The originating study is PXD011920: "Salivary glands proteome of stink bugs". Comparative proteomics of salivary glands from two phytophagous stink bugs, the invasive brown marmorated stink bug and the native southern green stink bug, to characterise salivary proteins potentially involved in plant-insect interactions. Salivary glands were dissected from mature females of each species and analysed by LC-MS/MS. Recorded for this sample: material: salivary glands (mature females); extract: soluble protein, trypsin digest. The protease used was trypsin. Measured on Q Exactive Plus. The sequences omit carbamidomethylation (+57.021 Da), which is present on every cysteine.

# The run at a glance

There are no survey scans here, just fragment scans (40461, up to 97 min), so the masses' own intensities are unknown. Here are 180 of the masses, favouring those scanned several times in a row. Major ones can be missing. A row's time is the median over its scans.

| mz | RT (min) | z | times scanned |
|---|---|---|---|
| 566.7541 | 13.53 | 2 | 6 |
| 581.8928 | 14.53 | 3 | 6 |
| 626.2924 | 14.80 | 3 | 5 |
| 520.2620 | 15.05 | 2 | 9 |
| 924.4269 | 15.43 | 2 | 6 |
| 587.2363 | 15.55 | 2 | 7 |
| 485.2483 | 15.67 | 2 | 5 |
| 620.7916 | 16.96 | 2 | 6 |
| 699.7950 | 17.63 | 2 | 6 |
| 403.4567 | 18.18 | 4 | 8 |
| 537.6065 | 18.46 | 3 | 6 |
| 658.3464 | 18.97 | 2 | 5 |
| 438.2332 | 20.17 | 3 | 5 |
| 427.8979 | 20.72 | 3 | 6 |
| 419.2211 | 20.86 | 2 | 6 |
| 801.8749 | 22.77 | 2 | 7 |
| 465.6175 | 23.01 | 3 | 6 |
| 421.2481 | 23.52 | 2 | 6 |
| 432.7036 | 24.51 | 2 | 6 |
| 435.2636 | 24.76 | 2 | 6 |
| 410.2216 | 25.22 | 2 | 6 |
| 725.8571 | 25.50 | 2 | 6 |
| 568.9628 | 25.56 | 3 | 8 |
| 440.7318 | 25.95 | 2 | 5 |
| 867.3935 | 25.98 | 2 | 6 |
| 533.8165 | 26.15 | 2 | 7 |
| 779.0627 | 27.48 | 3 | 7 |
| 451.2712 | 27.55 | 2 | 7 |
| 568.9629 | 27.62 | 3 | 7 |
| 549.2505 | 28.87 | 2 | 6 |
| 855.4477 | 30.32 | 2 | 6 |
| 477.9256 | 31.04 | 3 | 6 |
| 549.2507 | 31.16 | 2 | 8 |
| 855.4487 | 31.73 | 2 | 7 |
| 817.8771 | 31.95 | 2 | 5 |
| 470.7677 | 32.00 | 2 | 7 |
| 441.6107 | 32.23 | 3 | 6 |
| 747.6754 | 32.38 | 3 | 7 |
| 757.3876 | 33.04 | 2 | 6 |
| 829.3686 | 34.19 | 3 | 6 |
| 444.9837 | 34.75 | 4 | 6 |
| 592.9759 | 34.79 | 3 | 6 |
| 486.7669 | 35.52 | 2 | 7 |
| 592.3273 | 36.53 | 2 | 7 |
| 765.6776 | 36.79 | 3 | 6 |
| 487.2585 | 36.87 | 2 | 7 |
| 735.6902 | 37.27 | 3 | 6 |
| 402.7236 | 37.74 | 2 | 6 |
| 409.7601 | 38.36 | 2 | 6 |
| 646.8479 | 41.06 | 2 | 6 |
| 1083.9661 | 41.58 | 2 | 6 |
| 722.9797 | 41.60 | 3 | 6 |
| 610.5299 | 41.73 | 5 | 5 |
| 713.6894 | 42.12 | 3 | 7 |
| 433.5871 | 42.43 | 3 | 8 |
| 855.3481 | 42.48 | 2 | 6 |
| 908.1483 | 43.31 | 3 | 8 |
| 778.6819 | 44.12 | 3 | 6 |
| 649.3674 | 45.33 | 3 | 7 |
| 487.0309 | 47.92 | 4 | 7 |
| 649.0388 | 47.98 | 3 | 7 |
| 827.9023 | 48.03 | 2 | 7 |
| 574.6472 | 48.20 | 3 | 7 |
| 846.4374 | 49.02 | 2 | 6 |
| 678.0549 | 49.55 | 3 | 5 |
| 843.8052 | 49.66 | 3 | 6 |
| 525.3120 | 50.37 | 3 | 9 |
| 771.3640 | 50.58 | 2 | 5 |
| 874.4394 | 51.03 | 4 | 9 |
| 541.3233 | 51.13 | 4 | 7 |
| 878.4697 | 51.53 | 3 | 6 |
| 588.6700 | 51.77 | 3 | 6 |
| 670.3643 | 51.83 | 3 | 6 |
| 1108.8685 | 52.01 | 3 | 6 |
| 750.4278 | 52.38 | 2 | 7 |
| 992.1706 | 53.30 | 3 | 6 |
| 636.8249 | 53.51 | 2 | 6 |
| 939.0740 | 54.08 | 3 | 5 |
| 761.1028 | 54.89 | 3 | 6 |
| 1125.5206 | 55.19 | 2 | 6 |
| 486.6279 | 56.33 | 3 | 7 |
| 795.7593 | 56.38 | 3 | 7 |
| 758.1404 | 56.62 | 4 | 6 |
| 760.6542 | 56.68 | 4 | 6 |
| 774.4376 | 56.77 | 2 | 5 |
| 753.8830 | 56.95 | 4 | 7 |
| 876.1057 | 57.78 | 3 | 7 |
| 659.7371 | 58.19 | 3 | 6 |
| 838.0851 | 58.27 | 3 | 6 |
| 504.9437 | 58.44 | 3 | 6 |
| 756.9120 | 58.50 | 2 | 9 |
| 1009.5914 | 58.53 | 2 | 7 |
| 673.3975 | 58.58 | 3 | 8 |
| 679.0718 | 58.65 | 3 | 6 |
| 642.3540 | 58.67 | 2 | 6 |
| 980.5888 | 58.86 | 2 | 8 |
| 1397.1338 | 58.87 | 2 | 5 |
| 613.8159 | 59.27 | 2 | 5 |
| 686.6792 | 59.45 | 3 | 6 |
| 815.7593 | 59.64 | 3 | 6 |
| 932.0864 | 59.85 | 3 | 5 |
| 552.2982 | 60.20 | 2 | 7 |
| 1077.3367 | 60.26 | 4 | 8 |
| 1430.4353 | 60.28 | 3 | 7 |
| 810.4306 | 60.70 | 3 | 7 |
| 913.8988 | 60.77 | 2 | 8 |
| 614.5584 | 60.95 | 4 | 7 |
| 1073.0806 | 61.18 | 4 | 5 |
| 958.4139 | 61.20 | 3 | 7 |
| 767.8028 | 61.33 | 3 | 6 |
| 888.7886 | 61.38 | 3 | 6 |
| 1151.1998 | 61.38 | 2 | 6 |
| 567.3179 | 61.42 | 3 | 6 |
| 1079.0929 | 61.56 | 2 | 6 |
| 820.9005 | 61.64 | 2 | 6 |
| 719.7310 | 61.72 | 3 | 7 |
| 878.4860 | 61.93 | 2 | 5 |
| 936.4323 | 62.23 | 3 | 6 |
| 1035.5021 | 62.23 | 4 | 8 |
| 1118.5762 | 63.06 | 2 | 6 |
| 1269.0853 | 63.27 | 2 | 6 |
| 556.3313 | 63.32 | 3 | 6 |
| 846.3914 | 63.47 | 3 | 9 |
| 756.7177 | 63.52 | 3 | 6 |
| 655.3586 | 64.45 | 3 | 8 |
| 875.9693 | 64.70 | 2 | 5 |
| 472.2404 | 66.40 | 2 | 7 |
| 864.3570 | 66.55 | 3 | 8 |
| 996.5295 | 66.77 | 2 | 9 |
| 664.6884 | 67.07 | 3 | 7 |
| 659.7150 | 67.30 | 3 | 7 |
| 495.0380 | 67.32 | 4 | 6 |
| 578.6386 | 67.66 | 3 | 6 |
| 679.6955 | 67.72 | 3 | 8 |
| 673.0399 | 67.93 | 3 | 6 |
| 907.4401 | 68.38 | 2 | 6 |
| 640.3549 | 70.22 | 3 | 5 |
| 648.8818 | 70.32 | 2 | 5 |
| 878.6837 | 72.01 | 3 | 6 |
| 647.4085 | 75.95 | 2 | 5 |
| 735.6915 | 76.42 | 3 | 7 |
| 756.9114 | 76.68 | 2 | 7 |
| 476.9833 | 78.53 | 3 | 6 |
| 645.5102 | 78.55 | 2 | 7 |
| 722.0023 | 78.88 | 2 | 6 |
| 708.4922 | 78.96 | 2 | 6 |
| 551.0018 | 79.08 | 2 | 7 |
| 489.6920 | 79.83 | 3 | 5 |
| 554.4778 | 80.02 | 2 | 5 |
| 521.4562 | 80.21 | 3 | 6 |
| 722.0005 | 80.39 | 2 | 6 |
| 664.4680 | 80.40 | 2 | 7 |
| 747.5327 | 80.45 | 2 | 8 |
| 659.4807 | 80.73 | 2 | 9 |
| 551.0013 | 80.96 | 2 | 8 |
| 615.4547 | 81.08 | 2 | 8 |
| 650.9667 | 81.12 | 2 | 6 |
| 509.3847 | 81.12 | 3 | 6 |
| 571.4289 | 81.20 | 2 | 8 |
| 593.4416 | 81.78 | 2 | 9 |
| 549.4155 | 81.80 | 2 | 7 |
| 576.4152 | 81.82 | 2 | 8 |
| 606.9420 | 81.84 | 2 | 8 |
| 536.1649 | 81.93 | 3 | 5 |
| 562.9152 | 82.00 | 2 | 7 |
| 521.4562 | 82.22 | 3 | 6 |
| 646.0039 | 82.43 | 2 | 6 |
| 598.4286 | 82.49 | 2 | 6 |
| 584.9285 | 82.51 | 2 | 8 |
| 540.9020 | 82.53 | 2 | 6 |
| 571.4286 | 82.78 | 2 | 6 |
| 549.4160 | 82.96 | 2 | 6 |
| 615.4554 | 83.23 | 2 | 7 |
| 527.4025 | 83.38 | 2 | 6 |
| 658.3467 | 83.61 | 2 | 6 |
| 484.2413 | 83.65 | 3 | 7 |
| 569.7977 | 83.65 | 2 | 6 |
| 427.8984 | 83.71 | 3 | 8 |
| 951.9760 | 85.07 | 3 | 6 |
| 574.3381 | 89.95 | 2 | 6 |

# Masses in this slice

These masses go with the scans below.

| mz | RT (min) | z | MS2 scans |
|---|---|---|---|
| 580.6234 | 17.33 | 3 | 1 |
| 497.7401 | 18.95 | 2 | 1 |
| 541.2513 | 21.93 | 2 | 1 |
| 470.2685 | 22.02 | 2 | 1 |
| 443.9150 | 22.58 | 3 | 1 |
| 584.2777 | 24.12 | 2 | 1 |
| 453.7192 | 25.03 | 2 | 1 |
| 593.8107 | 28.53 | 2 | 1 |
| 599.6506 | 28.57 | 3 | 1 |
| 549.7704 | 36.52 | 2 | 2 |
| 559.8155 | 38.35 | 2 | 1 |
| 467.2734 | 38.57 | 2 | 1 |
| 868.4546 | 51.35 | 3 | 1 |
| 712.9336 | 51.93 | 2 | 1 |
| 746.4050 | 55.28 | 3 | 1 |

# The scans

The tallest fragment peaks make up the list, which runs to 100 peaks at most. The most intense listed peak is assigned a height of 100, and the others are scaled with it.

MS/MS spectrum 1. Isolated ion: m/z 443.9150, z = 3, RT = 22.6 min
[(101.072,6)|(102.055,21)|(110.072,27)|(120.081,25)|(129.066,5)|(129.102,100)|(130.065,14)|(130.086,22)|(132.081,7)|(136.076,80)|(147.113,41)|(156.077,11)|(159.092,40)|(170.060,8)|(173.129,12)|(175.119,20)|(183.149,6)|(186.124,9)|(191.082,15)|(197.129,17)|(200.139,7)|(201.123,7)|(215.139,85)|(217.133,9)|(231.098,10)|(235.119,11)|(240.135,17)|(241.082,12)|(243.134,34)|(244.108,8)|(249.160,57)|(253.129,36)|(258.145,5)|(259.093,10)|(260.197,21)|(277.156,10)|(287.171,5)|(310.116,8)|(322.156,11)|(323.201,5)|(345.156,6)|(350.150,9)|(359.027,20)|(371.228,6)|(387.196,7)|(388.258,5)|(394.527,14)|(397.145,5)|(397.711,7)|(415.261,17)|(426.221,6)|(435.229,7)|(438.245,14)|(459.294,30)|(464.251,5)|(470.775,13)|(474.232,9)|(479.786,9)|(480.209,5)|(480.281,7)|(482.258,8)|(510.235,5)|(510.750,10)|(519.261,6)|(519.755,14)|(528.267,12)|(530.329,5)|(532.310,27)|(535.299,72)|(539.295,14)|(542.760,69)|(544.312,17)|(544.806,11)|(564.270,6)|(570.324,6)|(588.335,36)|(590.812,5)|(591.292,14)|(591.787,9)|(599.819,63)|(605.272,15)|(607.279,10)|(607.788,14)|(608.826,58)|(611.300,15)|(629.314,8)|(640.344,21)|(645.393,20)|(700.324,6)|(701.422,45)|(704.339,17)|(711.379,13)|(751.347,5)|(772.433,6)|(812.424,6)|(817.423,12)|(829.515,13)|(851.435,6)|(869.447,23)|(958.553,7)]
Fragment ions:
* 101.07 = Imm-Q
* 102.06 = Imm-E
* 129.10 = y1-H2O
* 130.09 = y1-NH3
* 147.11 = y1
* 215.14 = a2
* 243.13 = b2
* 260.20 = y2
* 371.23 = y3-NH3
* 388.26 = y3
* 415.26 = y7²⁺
* 459.29 = y4
* 470.78 = y8-H2O²⁺
* 479.79 = y8²⁺
* 535.30 = y9-H2O²⁺
* 570.32 = y5-H2O
* 588.34 = y5
* 599.82 = y10-H2O²⁺
* 608.83 = y10²⁺
* 611.30 = b5-H2O
* 629.31 = b5
* 701.42 = y6
* 829.52 = y7
* 958.55 = y8
Best hit: LEEEKLEAQLK, probability 99%

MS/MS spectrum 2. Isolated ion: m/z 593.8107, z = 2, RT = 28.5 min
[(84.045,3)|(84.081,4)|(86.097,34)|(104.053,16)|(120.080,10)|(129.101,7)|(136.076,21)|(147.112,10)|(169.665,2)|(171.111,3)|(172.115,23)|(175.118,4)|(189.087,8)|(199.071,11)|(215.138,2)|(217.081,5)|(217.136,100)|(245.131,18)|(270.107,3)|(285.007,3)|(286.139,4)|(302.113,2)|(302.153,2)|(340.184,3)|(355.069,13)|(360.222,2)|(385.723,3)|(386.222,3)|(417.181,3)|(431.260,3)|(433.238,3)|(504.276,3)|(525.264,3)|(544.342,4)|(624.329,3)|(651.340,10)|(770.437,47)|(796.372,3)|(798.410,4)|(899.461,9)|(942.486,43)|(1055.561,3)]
Fragment ions:
* 84.05 = Imm-E-H2O
* 84.08 = Imm-K-NH3
* 86.10 = Imm-L/I
* 104.05 = Imm-M
* 129.10 = y1-H2O
* 147.11 = y1
* 171.11 = internal-IG
* 217.14 = a2
* 245.13 = b2
* 270.11 = internal-GDP
* 286.14 = internal-IGD
* 302.15 = b3
* 340.18 = internal-PEL
* 360.22 = y3
* 385.72 = y7²⁺
* 417.18 = b4
* 431.26 = y4
* 525.26 = internal-PELAN
* 544.34 = y5
* 624.33 = internal-PELANV
* 770.44 = y7
* 942.49 = y9
* 1055.56 = y10
Best hit: MIGDPELANVK, probability 99%

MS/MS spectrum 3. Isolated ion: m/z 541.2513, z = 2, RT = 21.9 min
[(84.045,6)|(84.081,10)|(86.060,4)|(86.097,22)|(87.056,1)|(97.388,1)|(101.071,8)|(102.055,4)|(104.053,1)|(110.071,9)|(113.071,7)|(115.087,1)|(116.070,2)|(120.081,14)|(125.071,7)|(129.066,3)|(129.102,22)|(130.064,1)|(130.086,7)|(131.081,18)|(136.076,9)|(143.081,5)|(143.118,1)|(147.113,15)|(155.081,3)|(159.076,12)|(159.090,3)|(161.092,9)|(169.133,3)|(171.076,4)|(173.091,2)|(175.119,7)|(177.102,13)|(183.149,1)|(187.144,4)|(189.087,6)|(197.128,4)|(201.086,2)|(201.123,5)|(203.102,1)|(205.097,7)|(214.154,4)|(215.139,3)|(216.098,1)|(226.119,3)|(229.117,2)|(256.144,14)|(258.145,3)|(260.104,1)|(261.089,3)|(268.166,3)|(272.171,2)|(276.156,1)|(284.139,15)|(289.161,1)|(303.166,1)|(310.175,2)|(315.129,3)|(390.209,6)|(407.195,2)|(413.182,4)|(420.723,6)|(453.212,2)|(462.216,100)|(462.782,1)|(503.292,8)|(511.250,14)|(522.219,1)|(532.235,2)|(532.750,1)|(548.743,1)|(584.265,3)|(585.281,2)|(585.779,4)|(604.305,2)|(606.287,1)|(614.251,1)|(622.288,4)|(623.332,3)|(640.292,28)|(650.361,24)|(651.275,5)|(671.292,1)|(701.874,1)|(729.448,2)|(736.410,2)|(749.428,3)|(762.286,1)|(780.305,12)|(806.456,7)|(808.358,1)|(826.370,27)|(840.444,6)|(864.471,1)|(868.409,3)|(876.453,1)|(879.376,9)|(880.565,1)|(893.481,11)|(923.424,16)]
Fragment ions:
* 84.05 = Imm-E-H2O
* 84.08 = Imm-K-NH3
* 102.06 = Imm-E
* 129.10 = y1-H2O
* 130.09 = y1-NH3
* 131.08 = a2
* 136.08 = Imm-Y
* 147.11 = y1
* 159.08 = b2
* 159.09 = Imm-W
* 310.18 = y2
* 413.18 = internal-PWE
* 453.21 = y8-H2O²⁺
* 462.22 = y8²⁺
* 511.25 = y5
* 614.25 = internal-PWEGGS
* 622.29 = y6-H2O
* 640.29 = y6
* 808.36 = y7-H2O
* 826.37 = y7
* 923.42 = y8
Best hit: GTPWEGGSYK, probability 99%

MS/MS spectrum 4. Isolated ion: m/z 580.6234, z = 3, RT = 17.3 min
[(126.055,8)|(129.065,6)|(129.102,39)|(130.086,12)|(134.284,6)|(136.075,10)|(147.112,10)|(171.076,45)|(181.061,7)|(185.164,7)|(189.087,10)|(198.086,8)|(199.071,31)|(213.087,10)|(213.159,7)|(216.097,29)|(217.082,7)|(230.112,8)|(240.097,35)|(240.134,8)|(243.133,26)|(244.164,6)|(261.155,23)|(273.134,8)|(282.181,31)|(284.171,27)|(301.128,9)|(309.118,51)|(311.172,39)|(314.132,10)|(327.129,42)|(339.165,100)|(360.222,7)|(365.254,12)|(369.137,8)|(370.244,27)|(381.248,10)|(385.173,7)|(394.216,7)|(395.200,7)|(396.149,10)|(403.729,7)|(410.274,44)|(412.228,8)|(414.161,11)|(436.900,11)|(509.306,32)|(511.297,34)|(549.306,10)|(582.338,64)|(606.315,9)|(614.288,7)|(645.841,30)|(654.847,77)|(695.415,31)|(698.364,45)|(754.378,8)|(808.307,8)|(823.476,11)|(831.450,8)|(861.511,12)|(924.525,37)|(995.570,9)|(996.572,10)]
Fragment ions:
* 129.10 = y1-H2O
* 130.09 = y1-NH3
* 147.11 = y1
* 189.09 = a2
* 198.09 = internal-SQ-H2O
* 199.07 = b2-H2O
* 213.09 = internal-PD
* 216.10 = internal-SQ
* 217.08 = b2
* 230.11 = internal-TQ
* 284.17 = y2
* 314.13 = internal-PDT
* 327.13 = b3-H2O
* 385.17 = internal-PDTA
* 394.22 = y3-H2O
* 395.20 = y3-NH3
* 403.73 = y7-NH3²⁺
* 412.23 = y3
* 414.16 = b4-H2O
* 511.30 = y4
* 582.34 = y5
* 606.32 = y11²⁺
* 645.84 = y12-H2O²⁺
* 654.85 = y12²⁺
* 695.42 = y6
* 698.36 = y13²⁺
* 823.48 = y7
* 924.53 = y8
* 995.57 = y9
* 996.57 = y9 M+1
Best hit: ESQSPDTATQIAVQHK, probability 99%

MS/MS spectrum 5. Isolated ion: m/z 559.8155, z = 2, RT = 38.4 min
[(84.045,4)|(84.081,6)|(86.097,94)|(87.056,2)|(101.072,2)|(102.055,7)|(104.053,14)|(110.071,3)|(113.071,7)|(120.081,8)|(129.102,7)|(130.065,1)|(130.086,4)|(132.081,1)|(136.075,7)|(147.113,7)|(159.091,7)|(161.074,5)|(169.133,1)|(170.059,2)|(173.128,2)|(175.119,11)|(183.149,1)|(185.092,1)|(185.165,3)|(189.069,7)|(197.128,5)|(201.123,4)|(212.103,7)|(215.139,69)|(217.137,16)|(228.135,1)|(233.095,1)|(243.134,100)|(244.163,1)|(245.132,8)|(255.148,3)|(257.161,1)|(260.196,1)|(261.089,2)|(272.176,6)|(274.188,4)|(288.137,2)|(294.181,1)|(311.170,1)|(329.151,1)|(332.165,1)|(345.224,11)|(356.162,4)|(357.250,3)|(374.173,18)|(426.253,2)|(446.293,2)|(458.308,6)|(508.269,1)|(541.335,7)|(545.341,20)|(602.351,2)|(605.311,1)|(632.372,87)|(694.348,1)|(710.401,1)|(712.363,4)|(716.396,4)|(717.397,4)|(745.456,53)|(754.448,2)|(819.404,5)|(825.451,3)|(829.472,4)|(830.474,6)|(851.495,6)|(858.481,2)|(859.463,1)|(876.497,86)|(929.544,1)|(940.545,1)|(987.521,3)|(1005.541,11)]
Fragment ions:
* 84.05 = Imm-E-H2O
* 86.10 = Imm-L/I
* 102.06 = Imm-E
* 104.05 = Imm-M
* 173.13 = internal-LS-CO
* 175.12 = y1
* 201.12 = internal-LS
* 215.14 = a2
* 217.14 = internal-ML-CO
* 233.10 = internal-EM-CO
* 243.13 = b2
* 245.13 = internal-ML
* 257.16 = y2-NH3
* 261.09 = internal-EM
* 274.19 = y2
* 332.17 = internal-MLS
* 345.22 = y3
* 356.16 = b3-H2O
* 374.17 = b3
* 458.31 = y4
* 545.34 = y5
* 632.37 = y6
* 745.46 = y7
* 858.48 = y8-H2O
* 859.46 = y8-NH3
* 876.50 = y8
* 987.52 = y9-H2O
* 1005.54 = y9
Best hit: LEMLSSLAVR, probability 99%

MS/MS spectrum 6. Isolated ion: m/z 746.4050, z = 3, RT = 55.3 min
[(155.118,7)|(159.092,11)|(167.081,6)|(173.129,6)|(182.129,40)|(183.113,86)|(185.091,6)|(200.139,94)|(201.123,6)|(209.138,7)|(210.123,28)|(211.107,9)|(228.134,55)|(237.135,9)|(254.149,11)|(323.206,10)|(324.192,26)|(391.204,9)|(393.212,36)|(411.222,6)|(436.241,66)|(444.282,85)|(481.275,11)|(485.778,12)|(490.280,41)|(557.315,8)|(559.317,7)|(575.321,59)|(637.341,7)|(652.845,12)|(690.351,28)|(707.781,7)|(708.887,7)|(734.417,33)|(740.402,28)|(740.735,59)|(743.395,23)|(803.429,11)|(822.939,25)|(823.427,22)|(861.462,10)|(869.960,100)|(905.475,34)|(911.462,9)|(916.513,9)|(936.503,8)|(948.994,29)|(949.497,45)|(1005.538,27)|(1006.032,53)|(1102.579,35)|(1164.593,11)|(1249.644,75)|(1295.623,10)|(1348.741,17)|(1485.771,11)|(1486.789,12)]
Fragment ions:
* 167.08 = internal-PS-H2O
* 173.13 = internal-LS-CO
* 183.11 = internal-LS-H2O
* 185.09 = internal-PS
* 200.14 = a2
* 201.12 = internal-LS
* 209.14 = internal-VH-CO
* 210.12 = b2-H2O
* 211.11 = b2-NH3
* 228.13 = b2
* 237.14 = internal-VH
* 254.15 = internal-PGV
* 323.21 = b3-H2O
* 324.19 = b3-NH3
* 393.21 = y7-H2O²⁺
* 411.22 = b4-NH3
* 436.24 = b9-H2O²⁺
* 444.28 = y4
* 481.28 = b5-H2O
* 485.78 = b10-H2O²⁺
* 490.28 = internal-PGVHV
* 557.32 = y5-H2O
* 559.32 = b11-H2O²⁺
* 575.32 = y5
* 637.34 = internal-PGVHVF
* 652.85 = b13-NH3²⁺
* 690.35 = y6
* 708.89 = b14-H2O²⁺
* 734.42 = b8-H2O
* 740.40 = precursor-H2O³⁺
* 740.74 = precursor-NH3³⁺
* 743.40 = y13²⁺
* 803.43 = y7
* 822.94 = b16-H2O²⁺
* 823.43 = b16-NH3²⁺
* 861.46 = y16-NH3²⁺
* 869.96 = y16²⁺
* 905.48 = y17²⁺
* 916.51 = y8
* 948.99 = y18²⁺
* 949.50 = y18²⁺ M+1
* 1005.54 = y19²⁺
* 1006.03 = y19²⁺ M+1
* 1102.58 = y10
* 1249.64 = y11
* 1485.77 = y13
Best hit: QVLSAPGVHVFGELLDMPSIK, probability 99%

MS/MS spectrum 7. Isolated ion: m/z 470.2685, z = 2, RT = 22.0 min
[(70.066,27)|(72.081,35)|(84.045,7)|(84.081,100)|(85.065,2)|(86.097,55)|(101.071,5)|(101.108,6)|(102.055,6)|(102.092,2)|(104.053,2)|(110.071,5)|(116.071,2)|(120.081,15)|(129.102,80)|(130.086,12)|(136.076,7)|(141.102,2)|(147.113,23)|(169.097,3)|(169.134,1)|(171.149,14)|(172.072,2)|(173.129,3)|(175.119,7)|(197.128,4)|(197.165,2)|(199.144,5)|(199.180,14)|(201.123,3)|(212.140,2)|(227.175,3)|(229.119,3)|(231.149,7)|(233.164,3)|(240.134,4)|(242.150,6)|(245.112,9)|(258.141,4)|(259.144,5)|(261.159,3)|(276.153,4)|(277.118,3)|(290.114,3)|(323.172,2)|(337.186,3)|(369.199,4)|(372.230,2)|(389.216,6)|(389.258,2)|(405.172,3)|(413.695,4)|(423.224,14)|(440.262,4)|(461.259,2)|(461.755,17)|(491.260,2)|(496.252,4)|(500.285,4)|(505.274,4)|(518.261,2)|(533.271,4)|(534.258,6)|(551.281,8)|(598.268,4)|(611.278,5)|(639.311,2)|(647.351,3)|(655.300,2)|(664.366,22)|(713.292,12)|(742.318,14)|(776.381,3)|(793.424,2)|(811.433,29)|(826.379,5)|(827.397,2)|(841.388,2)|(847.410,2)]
Fragment ions:
* 84.05 = Imm-E-H2O
* 84.08 = Imm-K-NH3
* 86.10 = Imm-L/I
* 101.07 = Imm-Q
* 101.11 = a1
* 102.06 = Imm-E
* 120.08 = Imm-F
* 129.10 = y1-H2O
* 130.09 = y1-NH3
* 147.11 = y1
* 258.14 = y2-H2O
* 259.14 = b2-NH3
* 276.15 = y2
* 372.23 = b3-NH3
* 389.22 = internal-FIQ
* 389.26 = b3
* 423.22 = y3
* 461.26 = precursor-H2O²⁺
* 461.76 = precursor-NH3²⁺
* 500.29 = b4-NH3
* 518.26 = internal-IQFE
* 533.27 = y4-H2O
* 534.26 = y4-NH3
* 551.28 = y4
* 647.35 = b5-NH3
* 664.37 = y5
* 793.42 = b6
* 811.43 = y6
Best hit: KFIQFEK, probability 99%

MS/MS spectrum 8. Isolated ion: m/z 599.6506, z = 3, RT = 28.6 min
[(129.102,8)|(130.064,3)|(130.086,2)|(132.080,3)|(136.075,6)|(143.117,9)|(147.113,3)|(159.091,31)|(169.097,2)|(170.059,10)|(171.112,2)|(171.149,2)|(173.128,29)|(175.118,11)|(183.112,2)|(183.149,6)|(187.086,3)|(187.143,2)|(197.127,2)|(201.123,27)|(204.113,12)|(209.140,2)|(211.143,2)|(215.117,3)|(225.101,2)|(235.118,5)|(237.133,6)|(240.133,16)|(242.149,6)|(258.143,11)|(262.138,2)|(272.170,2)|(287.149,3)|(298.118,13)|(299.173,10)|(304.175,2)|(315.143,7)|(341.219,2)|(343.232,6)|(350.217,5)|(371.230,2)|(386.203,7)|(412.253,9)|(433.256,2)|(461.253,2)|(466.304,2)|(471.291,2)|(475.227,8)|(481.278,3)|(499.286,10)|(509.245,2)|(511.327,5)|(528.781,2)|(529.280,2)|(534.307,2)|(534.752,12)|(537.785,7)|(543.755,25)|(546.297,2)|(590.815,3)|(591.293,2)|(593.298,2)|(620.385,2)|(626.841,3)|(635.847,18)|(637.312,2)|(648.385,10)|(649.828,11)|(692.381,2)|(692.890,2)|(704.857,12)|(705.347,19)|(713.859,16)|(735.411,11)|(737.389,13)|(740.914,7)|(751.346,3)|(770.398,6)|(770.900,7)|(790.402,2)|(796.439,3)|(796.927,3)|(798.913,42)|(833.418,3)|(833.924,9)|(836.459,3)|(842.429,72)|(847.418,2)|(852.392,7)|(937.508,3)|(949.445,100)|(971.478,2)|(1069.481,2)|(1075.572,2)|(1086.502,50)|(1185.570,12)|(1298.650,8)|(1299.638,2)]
Fragment ions:
* 136.08 = Imm-Y
* 143.12 = internal-GL-CO
* 171.11 = internal-GL
* 173.13 = a2
* 175.12 = y1
* 183.11 = b2-H2O
* 201.12 = b2
* 209.14 = internal-VH-CO
* 235.12 = internal-HP
* 237.13 = internal-VH
* 240.13 = b3-H2O
* 242.15 = internal-LQ
* 258.14 = b3
* 299.17 = internal-GLQ
* 341.22 = internal-QLV
* 343.23 = a4
* 350.22 = internal-LVH
* 371.23 = b4
* 386.20 = internal-SGLQ
* 412.25 = internal-GLQL
* 471.29 = a5
* 475.23 = y8²⁺
* 481.28 = b5-H2O
* 499.29 = b5
* 509.25 = y4
* 534.75 = y9-H2O²⁺
* 543.76 = y9²⁺
* 635.85 = b12-H2O²⁺
* 649.83 = y11²⁺
* 704.86 = y12-H2O²⁺
* 705.35 = y12-NH3²⁺
* 713.86 = y12²⁺
* 751.35 = y6
* 770.40 = y13²⁺
* 770.90 = y13²⁺ M+1
* 790.40 = y14-NH3²⁺
* 798.91 = y14²⁺
* 833.42 = y15-H2O²⁺
* 842.43 = y15²⁺
* 852.39 = y7
* 949.45 = y8
* 1069.48 = y9-NH3
* 1086.50 = y9
* 1185.57 = y10
* 1298.65 = y11
Best hit: ISGLQLVHPTNQNYGR, probability 99%

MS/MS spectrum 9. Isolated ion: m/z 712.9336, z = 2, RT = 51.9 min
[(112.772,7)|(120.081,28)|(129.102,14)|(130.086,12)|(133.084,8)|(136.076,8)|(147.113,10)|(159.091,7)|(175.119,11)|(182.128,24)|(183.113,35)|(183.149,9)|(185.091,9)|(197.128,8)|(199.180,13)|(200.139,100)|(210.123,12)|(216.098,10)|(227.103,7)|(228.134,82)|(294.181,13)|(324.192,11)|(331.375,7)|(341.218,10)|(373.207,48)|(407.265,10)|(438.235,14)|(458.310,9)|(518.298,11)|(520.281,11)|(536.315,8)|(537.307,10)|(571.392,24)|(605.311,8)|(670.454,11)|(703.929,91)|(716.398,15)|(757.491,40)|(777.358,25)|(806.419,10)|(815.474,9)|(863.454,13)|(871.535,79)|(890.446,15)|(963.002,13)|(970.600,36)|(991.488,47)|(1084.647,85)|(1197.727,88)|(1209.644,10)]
Fragment ions:
* 175.12 = y1
* 200.14 = a2
* 210.12 = b2-H2O
* 228.13 = b2
* 324.19 = b3-NH3
* 341.22 = b3
* 438.24 = b4-NH3
* 458.31 = y4
* 536.32 = b5-H2O
* 537.31 = b5-NH3
* 571.39 = y5
* 670.45 = y6
* 703.93 = precursor-H2O²⁺
* 757.49 = y7
* 871.54 = y8
* 970.60 = y9
* 1084.65 = y10
* 1197.73 = y11
Best hit: QVINVNSVLAVIR, probability 99%

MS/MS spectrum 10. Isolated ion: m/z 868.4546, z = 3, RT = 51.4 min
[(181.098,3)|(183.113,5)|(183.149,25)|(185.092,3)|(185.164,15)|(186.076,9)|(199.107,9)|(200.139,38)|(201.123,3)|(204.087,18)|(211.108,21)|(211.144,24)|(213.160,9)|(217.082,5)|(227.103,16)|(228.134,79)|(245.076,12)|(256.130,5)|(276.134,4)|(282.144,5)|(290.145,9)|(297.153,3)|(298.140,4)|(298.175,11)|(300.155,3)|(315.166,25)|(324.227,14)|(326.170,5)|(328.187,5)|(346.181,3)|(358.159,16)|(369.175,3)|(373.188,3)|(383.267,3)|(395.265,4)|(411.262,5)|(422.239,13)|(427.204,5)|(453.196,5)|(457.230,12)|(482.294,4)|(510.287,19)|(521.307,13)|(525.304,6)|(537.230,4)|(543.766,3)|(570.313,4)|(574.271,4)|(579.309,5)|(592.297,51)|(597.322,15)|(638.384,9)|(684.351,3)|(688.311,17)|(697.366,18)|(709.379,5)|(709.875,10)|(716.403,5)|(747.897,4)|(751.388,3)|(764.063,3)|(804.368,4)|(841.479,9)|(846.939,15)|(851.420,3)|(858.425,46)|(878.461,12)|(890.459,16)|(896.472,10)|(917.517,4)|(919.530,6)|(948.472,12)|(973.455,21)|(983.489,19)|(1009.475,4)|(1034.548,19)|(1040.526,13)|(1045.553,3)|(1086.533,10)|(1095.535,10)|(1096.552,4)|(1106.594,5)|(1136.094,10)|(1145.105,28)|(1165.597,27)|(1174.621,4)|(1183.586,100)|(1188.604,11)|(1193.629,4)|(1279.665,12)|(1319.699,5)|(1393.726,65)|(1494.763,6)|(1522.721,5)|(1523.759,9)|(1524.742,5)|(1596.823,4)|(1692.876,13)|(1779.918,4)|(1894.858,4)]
Fragment ions: no ion series assigned
Best hit: unassigned

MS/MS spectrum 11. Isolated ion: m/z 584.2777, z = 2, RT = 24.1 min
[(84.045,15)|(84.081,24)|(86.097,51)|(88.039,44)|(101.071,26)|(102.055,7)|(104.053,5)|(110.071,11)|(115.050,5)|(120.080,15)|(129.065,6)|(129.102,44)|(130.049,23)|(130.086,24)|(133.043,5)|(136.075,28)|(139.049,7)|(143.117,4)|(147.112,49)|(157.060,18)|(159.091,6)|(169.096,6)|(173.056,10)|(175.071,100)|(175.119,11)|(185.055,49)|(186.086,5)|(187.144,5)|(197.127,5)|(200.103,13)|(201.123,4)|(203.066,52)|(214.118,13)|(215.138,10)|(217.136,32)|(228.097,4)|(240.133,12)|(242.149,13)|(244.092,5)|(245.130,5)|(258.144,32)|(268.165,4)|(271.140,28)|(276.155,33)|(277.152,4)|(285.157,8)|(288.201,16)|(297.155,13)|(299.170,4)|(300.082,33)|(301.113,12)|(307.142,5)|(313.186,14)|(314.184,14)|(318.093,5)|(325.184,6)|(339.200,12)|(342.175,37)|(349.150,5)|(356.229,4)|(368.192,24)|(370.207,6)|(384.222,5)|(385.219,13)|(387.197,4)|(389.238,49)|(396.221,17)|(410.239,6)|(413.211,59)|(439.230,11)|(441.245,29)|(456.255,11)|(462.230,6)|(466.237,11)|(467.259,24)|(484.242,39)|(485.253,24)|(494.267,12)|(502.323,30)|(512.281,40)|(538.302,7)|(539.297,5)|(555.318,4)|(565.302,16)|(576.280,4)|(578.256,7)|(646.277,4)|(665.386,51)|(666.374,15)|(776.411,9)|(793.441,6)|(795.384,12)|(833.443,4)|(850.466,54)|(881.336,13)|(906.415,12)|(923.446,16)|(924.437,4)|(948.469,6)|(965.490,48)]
Fragment ions:
* 84.05 = Imm-E-H2O
* 84.08 = Imm-K-NH3
* 86.10 = Imm-L/I
* 88.04 = a1
* 101.07 = Imm-Q
* 102.06 = Imm-E
* 129.10 = y1-H2O
* 130.09 = y1-NH3
* 136.08 = Imm-Y
* 147.11 = y1
* 173.06 = internal-DG
* 175.07 = a2
* 185.06 = b2-H2O
* 186.09 = internal-GQ
* 203.07 = b2
* 258.14 = y2-H2O
* 276.16 = y2
* 277.15 = internal-YL
* 300.08 = b3-H2O
* 301.11 = internal-DGQ
* 318.09 = b3
* 349.15 = internal-GQY
* 389.24 = y3
* 462.23 = internal-GQYL
* 502.32 = y4
* 665.39 = y5
* 776.41 = y6-NH3
* 793.44 = y6
* 833.44 = y7-NH3
* 850.47 = y7
* 948.47 = y8-NH3
* 965.49 = y8
Best hit: DSDGQYLLEK, probability 99%

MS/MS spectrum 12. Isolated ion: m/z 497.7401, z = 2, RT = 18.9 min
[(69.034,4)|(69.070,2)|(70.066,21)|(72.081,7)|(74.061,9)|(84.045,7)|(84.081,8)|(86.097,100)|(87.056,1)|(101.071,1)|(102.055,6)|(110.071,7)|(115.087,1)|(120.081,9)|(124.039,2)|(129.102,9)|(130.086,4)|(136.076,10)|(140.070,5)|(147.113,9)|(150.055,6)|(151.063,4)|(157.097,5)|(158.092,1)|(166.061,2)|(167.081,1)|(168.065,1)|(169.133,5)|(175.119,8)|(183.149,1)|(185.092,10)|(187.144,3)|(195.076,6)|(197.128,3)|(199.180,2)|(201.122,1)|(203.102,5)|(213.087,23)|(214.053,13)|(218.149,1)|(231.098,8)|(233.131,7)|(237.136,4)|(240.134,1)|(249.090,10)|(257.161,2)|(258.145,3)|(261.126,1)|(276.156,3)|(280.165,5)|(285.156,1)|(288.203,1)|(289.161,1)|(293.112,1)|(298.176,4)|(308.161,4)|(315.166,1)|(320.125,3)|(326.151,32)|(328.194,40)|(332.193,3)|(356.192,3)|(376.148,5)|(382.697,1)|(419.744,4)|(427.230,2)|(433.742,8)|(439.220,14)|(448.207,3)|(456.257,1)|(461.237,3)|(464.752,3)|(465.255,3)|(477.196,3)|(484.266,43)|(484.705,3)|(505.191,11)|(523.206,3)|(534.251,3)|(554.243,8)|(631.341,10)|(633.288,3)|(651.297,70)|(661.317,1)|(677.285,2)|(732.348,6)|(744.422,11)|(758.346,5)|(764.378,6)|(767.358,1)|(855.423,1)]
Fragment ions:
* 70.07 = Imm-P
* 74.06 = Imm-T
* 84.05 = Imm-E-H2O
* 84.08 = Imm-K-NH3
* 86.10 = Imm-L/I
* 102.06 = a1
* 129.10 = y1-H2O
* 130.09 = y1-NH3
* 136.08 = Imm-Y
* 147.11 = y1
* 203.10 = a2
* 213.09 = b2-H2O
* 231.10 = b2
* 258.15 = y2-H2O
* 276.16 = y2
* 293.11 = internal-YE
* 326.15 = y5²⁺
* 376.15 = internal-PDY
* 382.70 = y6²⁺
* 439.22 = y3
* 505.19 = internal-PDYE
* 554.24 = y4
* 633.29 = y5-H2O
* 651.30 = y5
* 764.38 = y6
Best hit: ETIPDYEK, probability 95%

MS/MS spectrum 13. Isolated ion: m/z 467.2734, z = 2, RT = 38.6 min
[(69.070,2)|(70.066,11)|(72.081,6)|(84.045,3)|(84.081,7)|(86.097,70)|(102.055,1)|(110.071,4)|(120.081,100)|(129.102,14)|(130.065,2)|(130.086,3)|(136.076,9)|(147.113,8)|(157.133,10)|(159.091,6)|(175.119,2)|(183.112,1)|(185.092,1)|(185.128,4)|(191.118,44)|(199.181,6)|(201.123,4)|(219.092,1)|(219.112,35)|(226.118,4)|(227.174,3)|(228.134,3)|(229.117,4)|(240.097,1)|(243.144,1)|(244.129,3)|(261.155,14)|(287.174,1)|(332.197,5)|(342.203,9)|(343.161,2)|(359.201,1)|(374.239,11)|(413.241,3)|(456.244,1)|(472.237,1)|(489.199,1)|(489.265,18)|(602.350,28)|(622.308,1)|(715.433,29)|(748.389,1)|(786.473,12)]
Fragment ions:
* 84.08 = Imm-K-NH3
* 86.10 = Imm-L/I
* 120.08 = Imm-F
* 129.10 = y1-H2O
* 130.09 = y1-NH3
* 147.11 = y1
* 157.13 = internal-AI-CO
* 185.13 = internal-AI
* 191.12 = a2
* 199.18 = internal-IL-CO
* 201.12 = internal-LD-CO
* 219.11 = b2
* 227.17 = internal-IL
* 228.13 = internal-LN
* 229.12 = internal-LD
* 243.14 = y2-H2O
* 244.13 = y2-NH3
* 261.16 = y2
* 332.20 = b3
* 342.20 = internal-ILD
* 343.16 = internal-DLN
* 374.24 = y3
* 413.24 = internal-AILD
* 456.24 = internal-LDLN
* 472.24 = y4-NH3
* 489.27 = y4
* 602.35 = y5
* 715.43 = y6
* 786.47 = y7
Best hit: FAILDLNK, probability 99%

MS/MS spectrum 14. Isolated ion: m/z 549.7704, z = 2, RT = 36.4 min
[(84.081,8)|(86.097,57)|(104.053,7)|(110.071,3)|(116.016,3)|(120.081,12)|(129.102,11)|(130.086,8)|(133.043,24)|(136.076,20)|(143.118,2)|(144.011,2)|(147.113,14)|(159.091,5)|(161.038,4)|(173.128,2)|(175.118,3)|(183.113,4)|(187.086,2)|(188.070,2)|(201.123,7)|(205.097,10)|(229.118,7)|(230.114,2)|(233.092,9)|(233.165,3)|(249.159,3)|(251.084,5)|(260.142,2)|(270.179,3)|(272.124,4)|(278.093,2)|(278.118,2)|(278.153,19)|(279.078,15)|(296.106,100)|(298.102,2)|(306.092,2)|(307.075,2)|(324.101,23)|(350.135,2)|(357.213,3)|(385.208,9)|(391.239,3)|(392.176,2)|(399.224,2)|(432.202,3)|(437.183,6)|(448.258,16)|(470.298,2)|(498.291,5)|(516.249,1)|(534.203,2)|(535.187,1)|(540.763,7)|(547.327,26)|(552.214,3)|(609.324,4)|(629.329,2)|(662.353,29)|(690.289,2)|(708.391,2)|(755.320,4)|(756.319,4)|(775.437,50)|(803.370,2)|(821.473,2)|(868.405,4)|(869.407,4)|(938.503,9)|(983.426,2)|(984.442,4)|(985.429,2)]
Fragment ions:
* 84.08 = Imm-K-NH3
* 86.10 = Imm-L/I
* 104.05 = Imm-M
* 129.10 = y1-H2O
* 130.09 = y1-NH3
* 133.04 = a1
* 136.08 = Imm-Y
* 147.11 = y1
* 201.12 = internal-LD-CO
* 229.12 = internal-LD
* 260.14 = y2-H2O
* 270.18 = internal-VGL
* 272.12 = internal-DVG
* 278.15 = y2
* 296.11 = a2
* 306.09 = b2-H2O
* 324.10 = b2
* 385.21 = internal-LDVG
* 391.24 = y3
* 437.18 = b3
* 448.26 = y4
* 534.20 = b4-H2O
* 540.76 = precursor-H2O²⁺
* 547.33 = y5
* 552.21 = b4
* 662.35 = y6
* 690.29 = b6-H2O
* 775.44 = y7
* 803.37 = b7-H2O
* 938.50 = y8
Best hit: CYLDVGLMK, probability 99%

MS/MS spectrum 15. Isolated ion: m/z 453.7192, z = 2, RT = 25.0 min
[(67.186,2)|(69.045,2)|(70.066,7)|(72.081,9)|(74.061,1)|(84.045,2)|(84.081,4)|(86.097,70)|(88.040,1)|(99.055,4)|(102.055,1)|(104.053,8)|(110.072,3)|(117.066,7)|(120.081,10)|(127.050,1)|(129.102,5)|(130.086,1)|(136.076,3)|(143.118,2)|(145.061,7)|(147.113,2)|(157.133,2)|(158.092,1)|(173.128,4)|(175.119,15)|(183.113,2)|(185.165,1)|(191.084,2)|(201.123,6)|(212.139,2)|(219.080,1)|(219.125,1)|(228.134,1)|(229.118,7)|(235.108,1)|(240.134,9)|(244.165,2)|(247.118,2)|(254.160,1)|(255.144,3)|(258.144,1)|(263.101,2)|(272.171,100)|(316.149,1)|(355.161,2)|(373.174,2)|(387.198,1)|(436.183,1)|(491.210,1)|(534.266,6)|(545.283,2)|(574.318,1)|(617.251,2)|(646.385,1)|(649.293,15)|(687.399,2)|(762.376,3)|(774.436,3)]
Fragment ions:
* 70.07 = Imm-P
* 86.10 = Imm-L/I
* 88.04 = Imm-D
* 117.07 = a2
* 120.08 = Imm-F
* 127.05 = b2-H2O
* 145.06 = b2
* 158.09 = y1-NH3
* 173.13 = internal-SL-CO
* 175.12 = y1
* 183.11 = internal-SL-H2O
* 201.12 = internal-SL
* 229.12 = internal-LD
* 235.11 = internal-DF-CO
* 240.13 = b3-H2O
* 254.16 = y2-H2O
* 255.14 = y2-NH3
* 258.14 = b3
* 263.10 = internal-DF
* 272.17 = y2
* 316.15 = y5-H2O²⁺
* 355.16 = b4-H2O
* 373.17 = b4
* 387.20 = y3
* 491.21 = internal-LDFD
* 534.27 = y4
* 617.25 = b6-H2O
* 649.29 = y5
* 762.38 = y6
Best hit: GSLDFDPR, probability 99%

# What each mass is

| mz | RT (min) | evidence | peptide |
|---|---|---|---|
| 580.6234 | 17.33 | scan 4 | ESQSPDTATQIAVQHK |
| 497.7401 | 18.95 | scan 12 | ETIPDYEK |
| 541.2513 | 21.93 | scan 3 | GTPWEGGSYK |
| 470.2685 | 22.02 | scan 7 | KFIQFEK |
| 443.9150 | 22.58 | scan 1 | LEEEKLEAQLK |
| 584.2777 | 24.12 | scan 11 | DSDGQYLLEK |
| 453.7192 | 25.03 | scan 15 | GSLDFDPR |
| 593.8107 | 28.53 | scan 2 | MIGDPELANVK |
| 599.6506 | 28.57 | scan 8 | ISGLQLVHPTNQNYGR |
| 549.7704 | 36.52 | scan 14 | CYLDVGLMK |
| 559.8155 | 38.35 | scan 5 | LEMLSSLAVR |
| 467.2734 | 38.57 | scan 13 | FAILDLNK |
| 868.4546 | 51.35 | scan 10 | not assigned |
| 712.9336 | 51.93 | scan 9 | QVINVNSVLAVIR |
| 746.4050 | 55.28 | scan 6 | QVLSAPGVHVFGELLDMPSIK |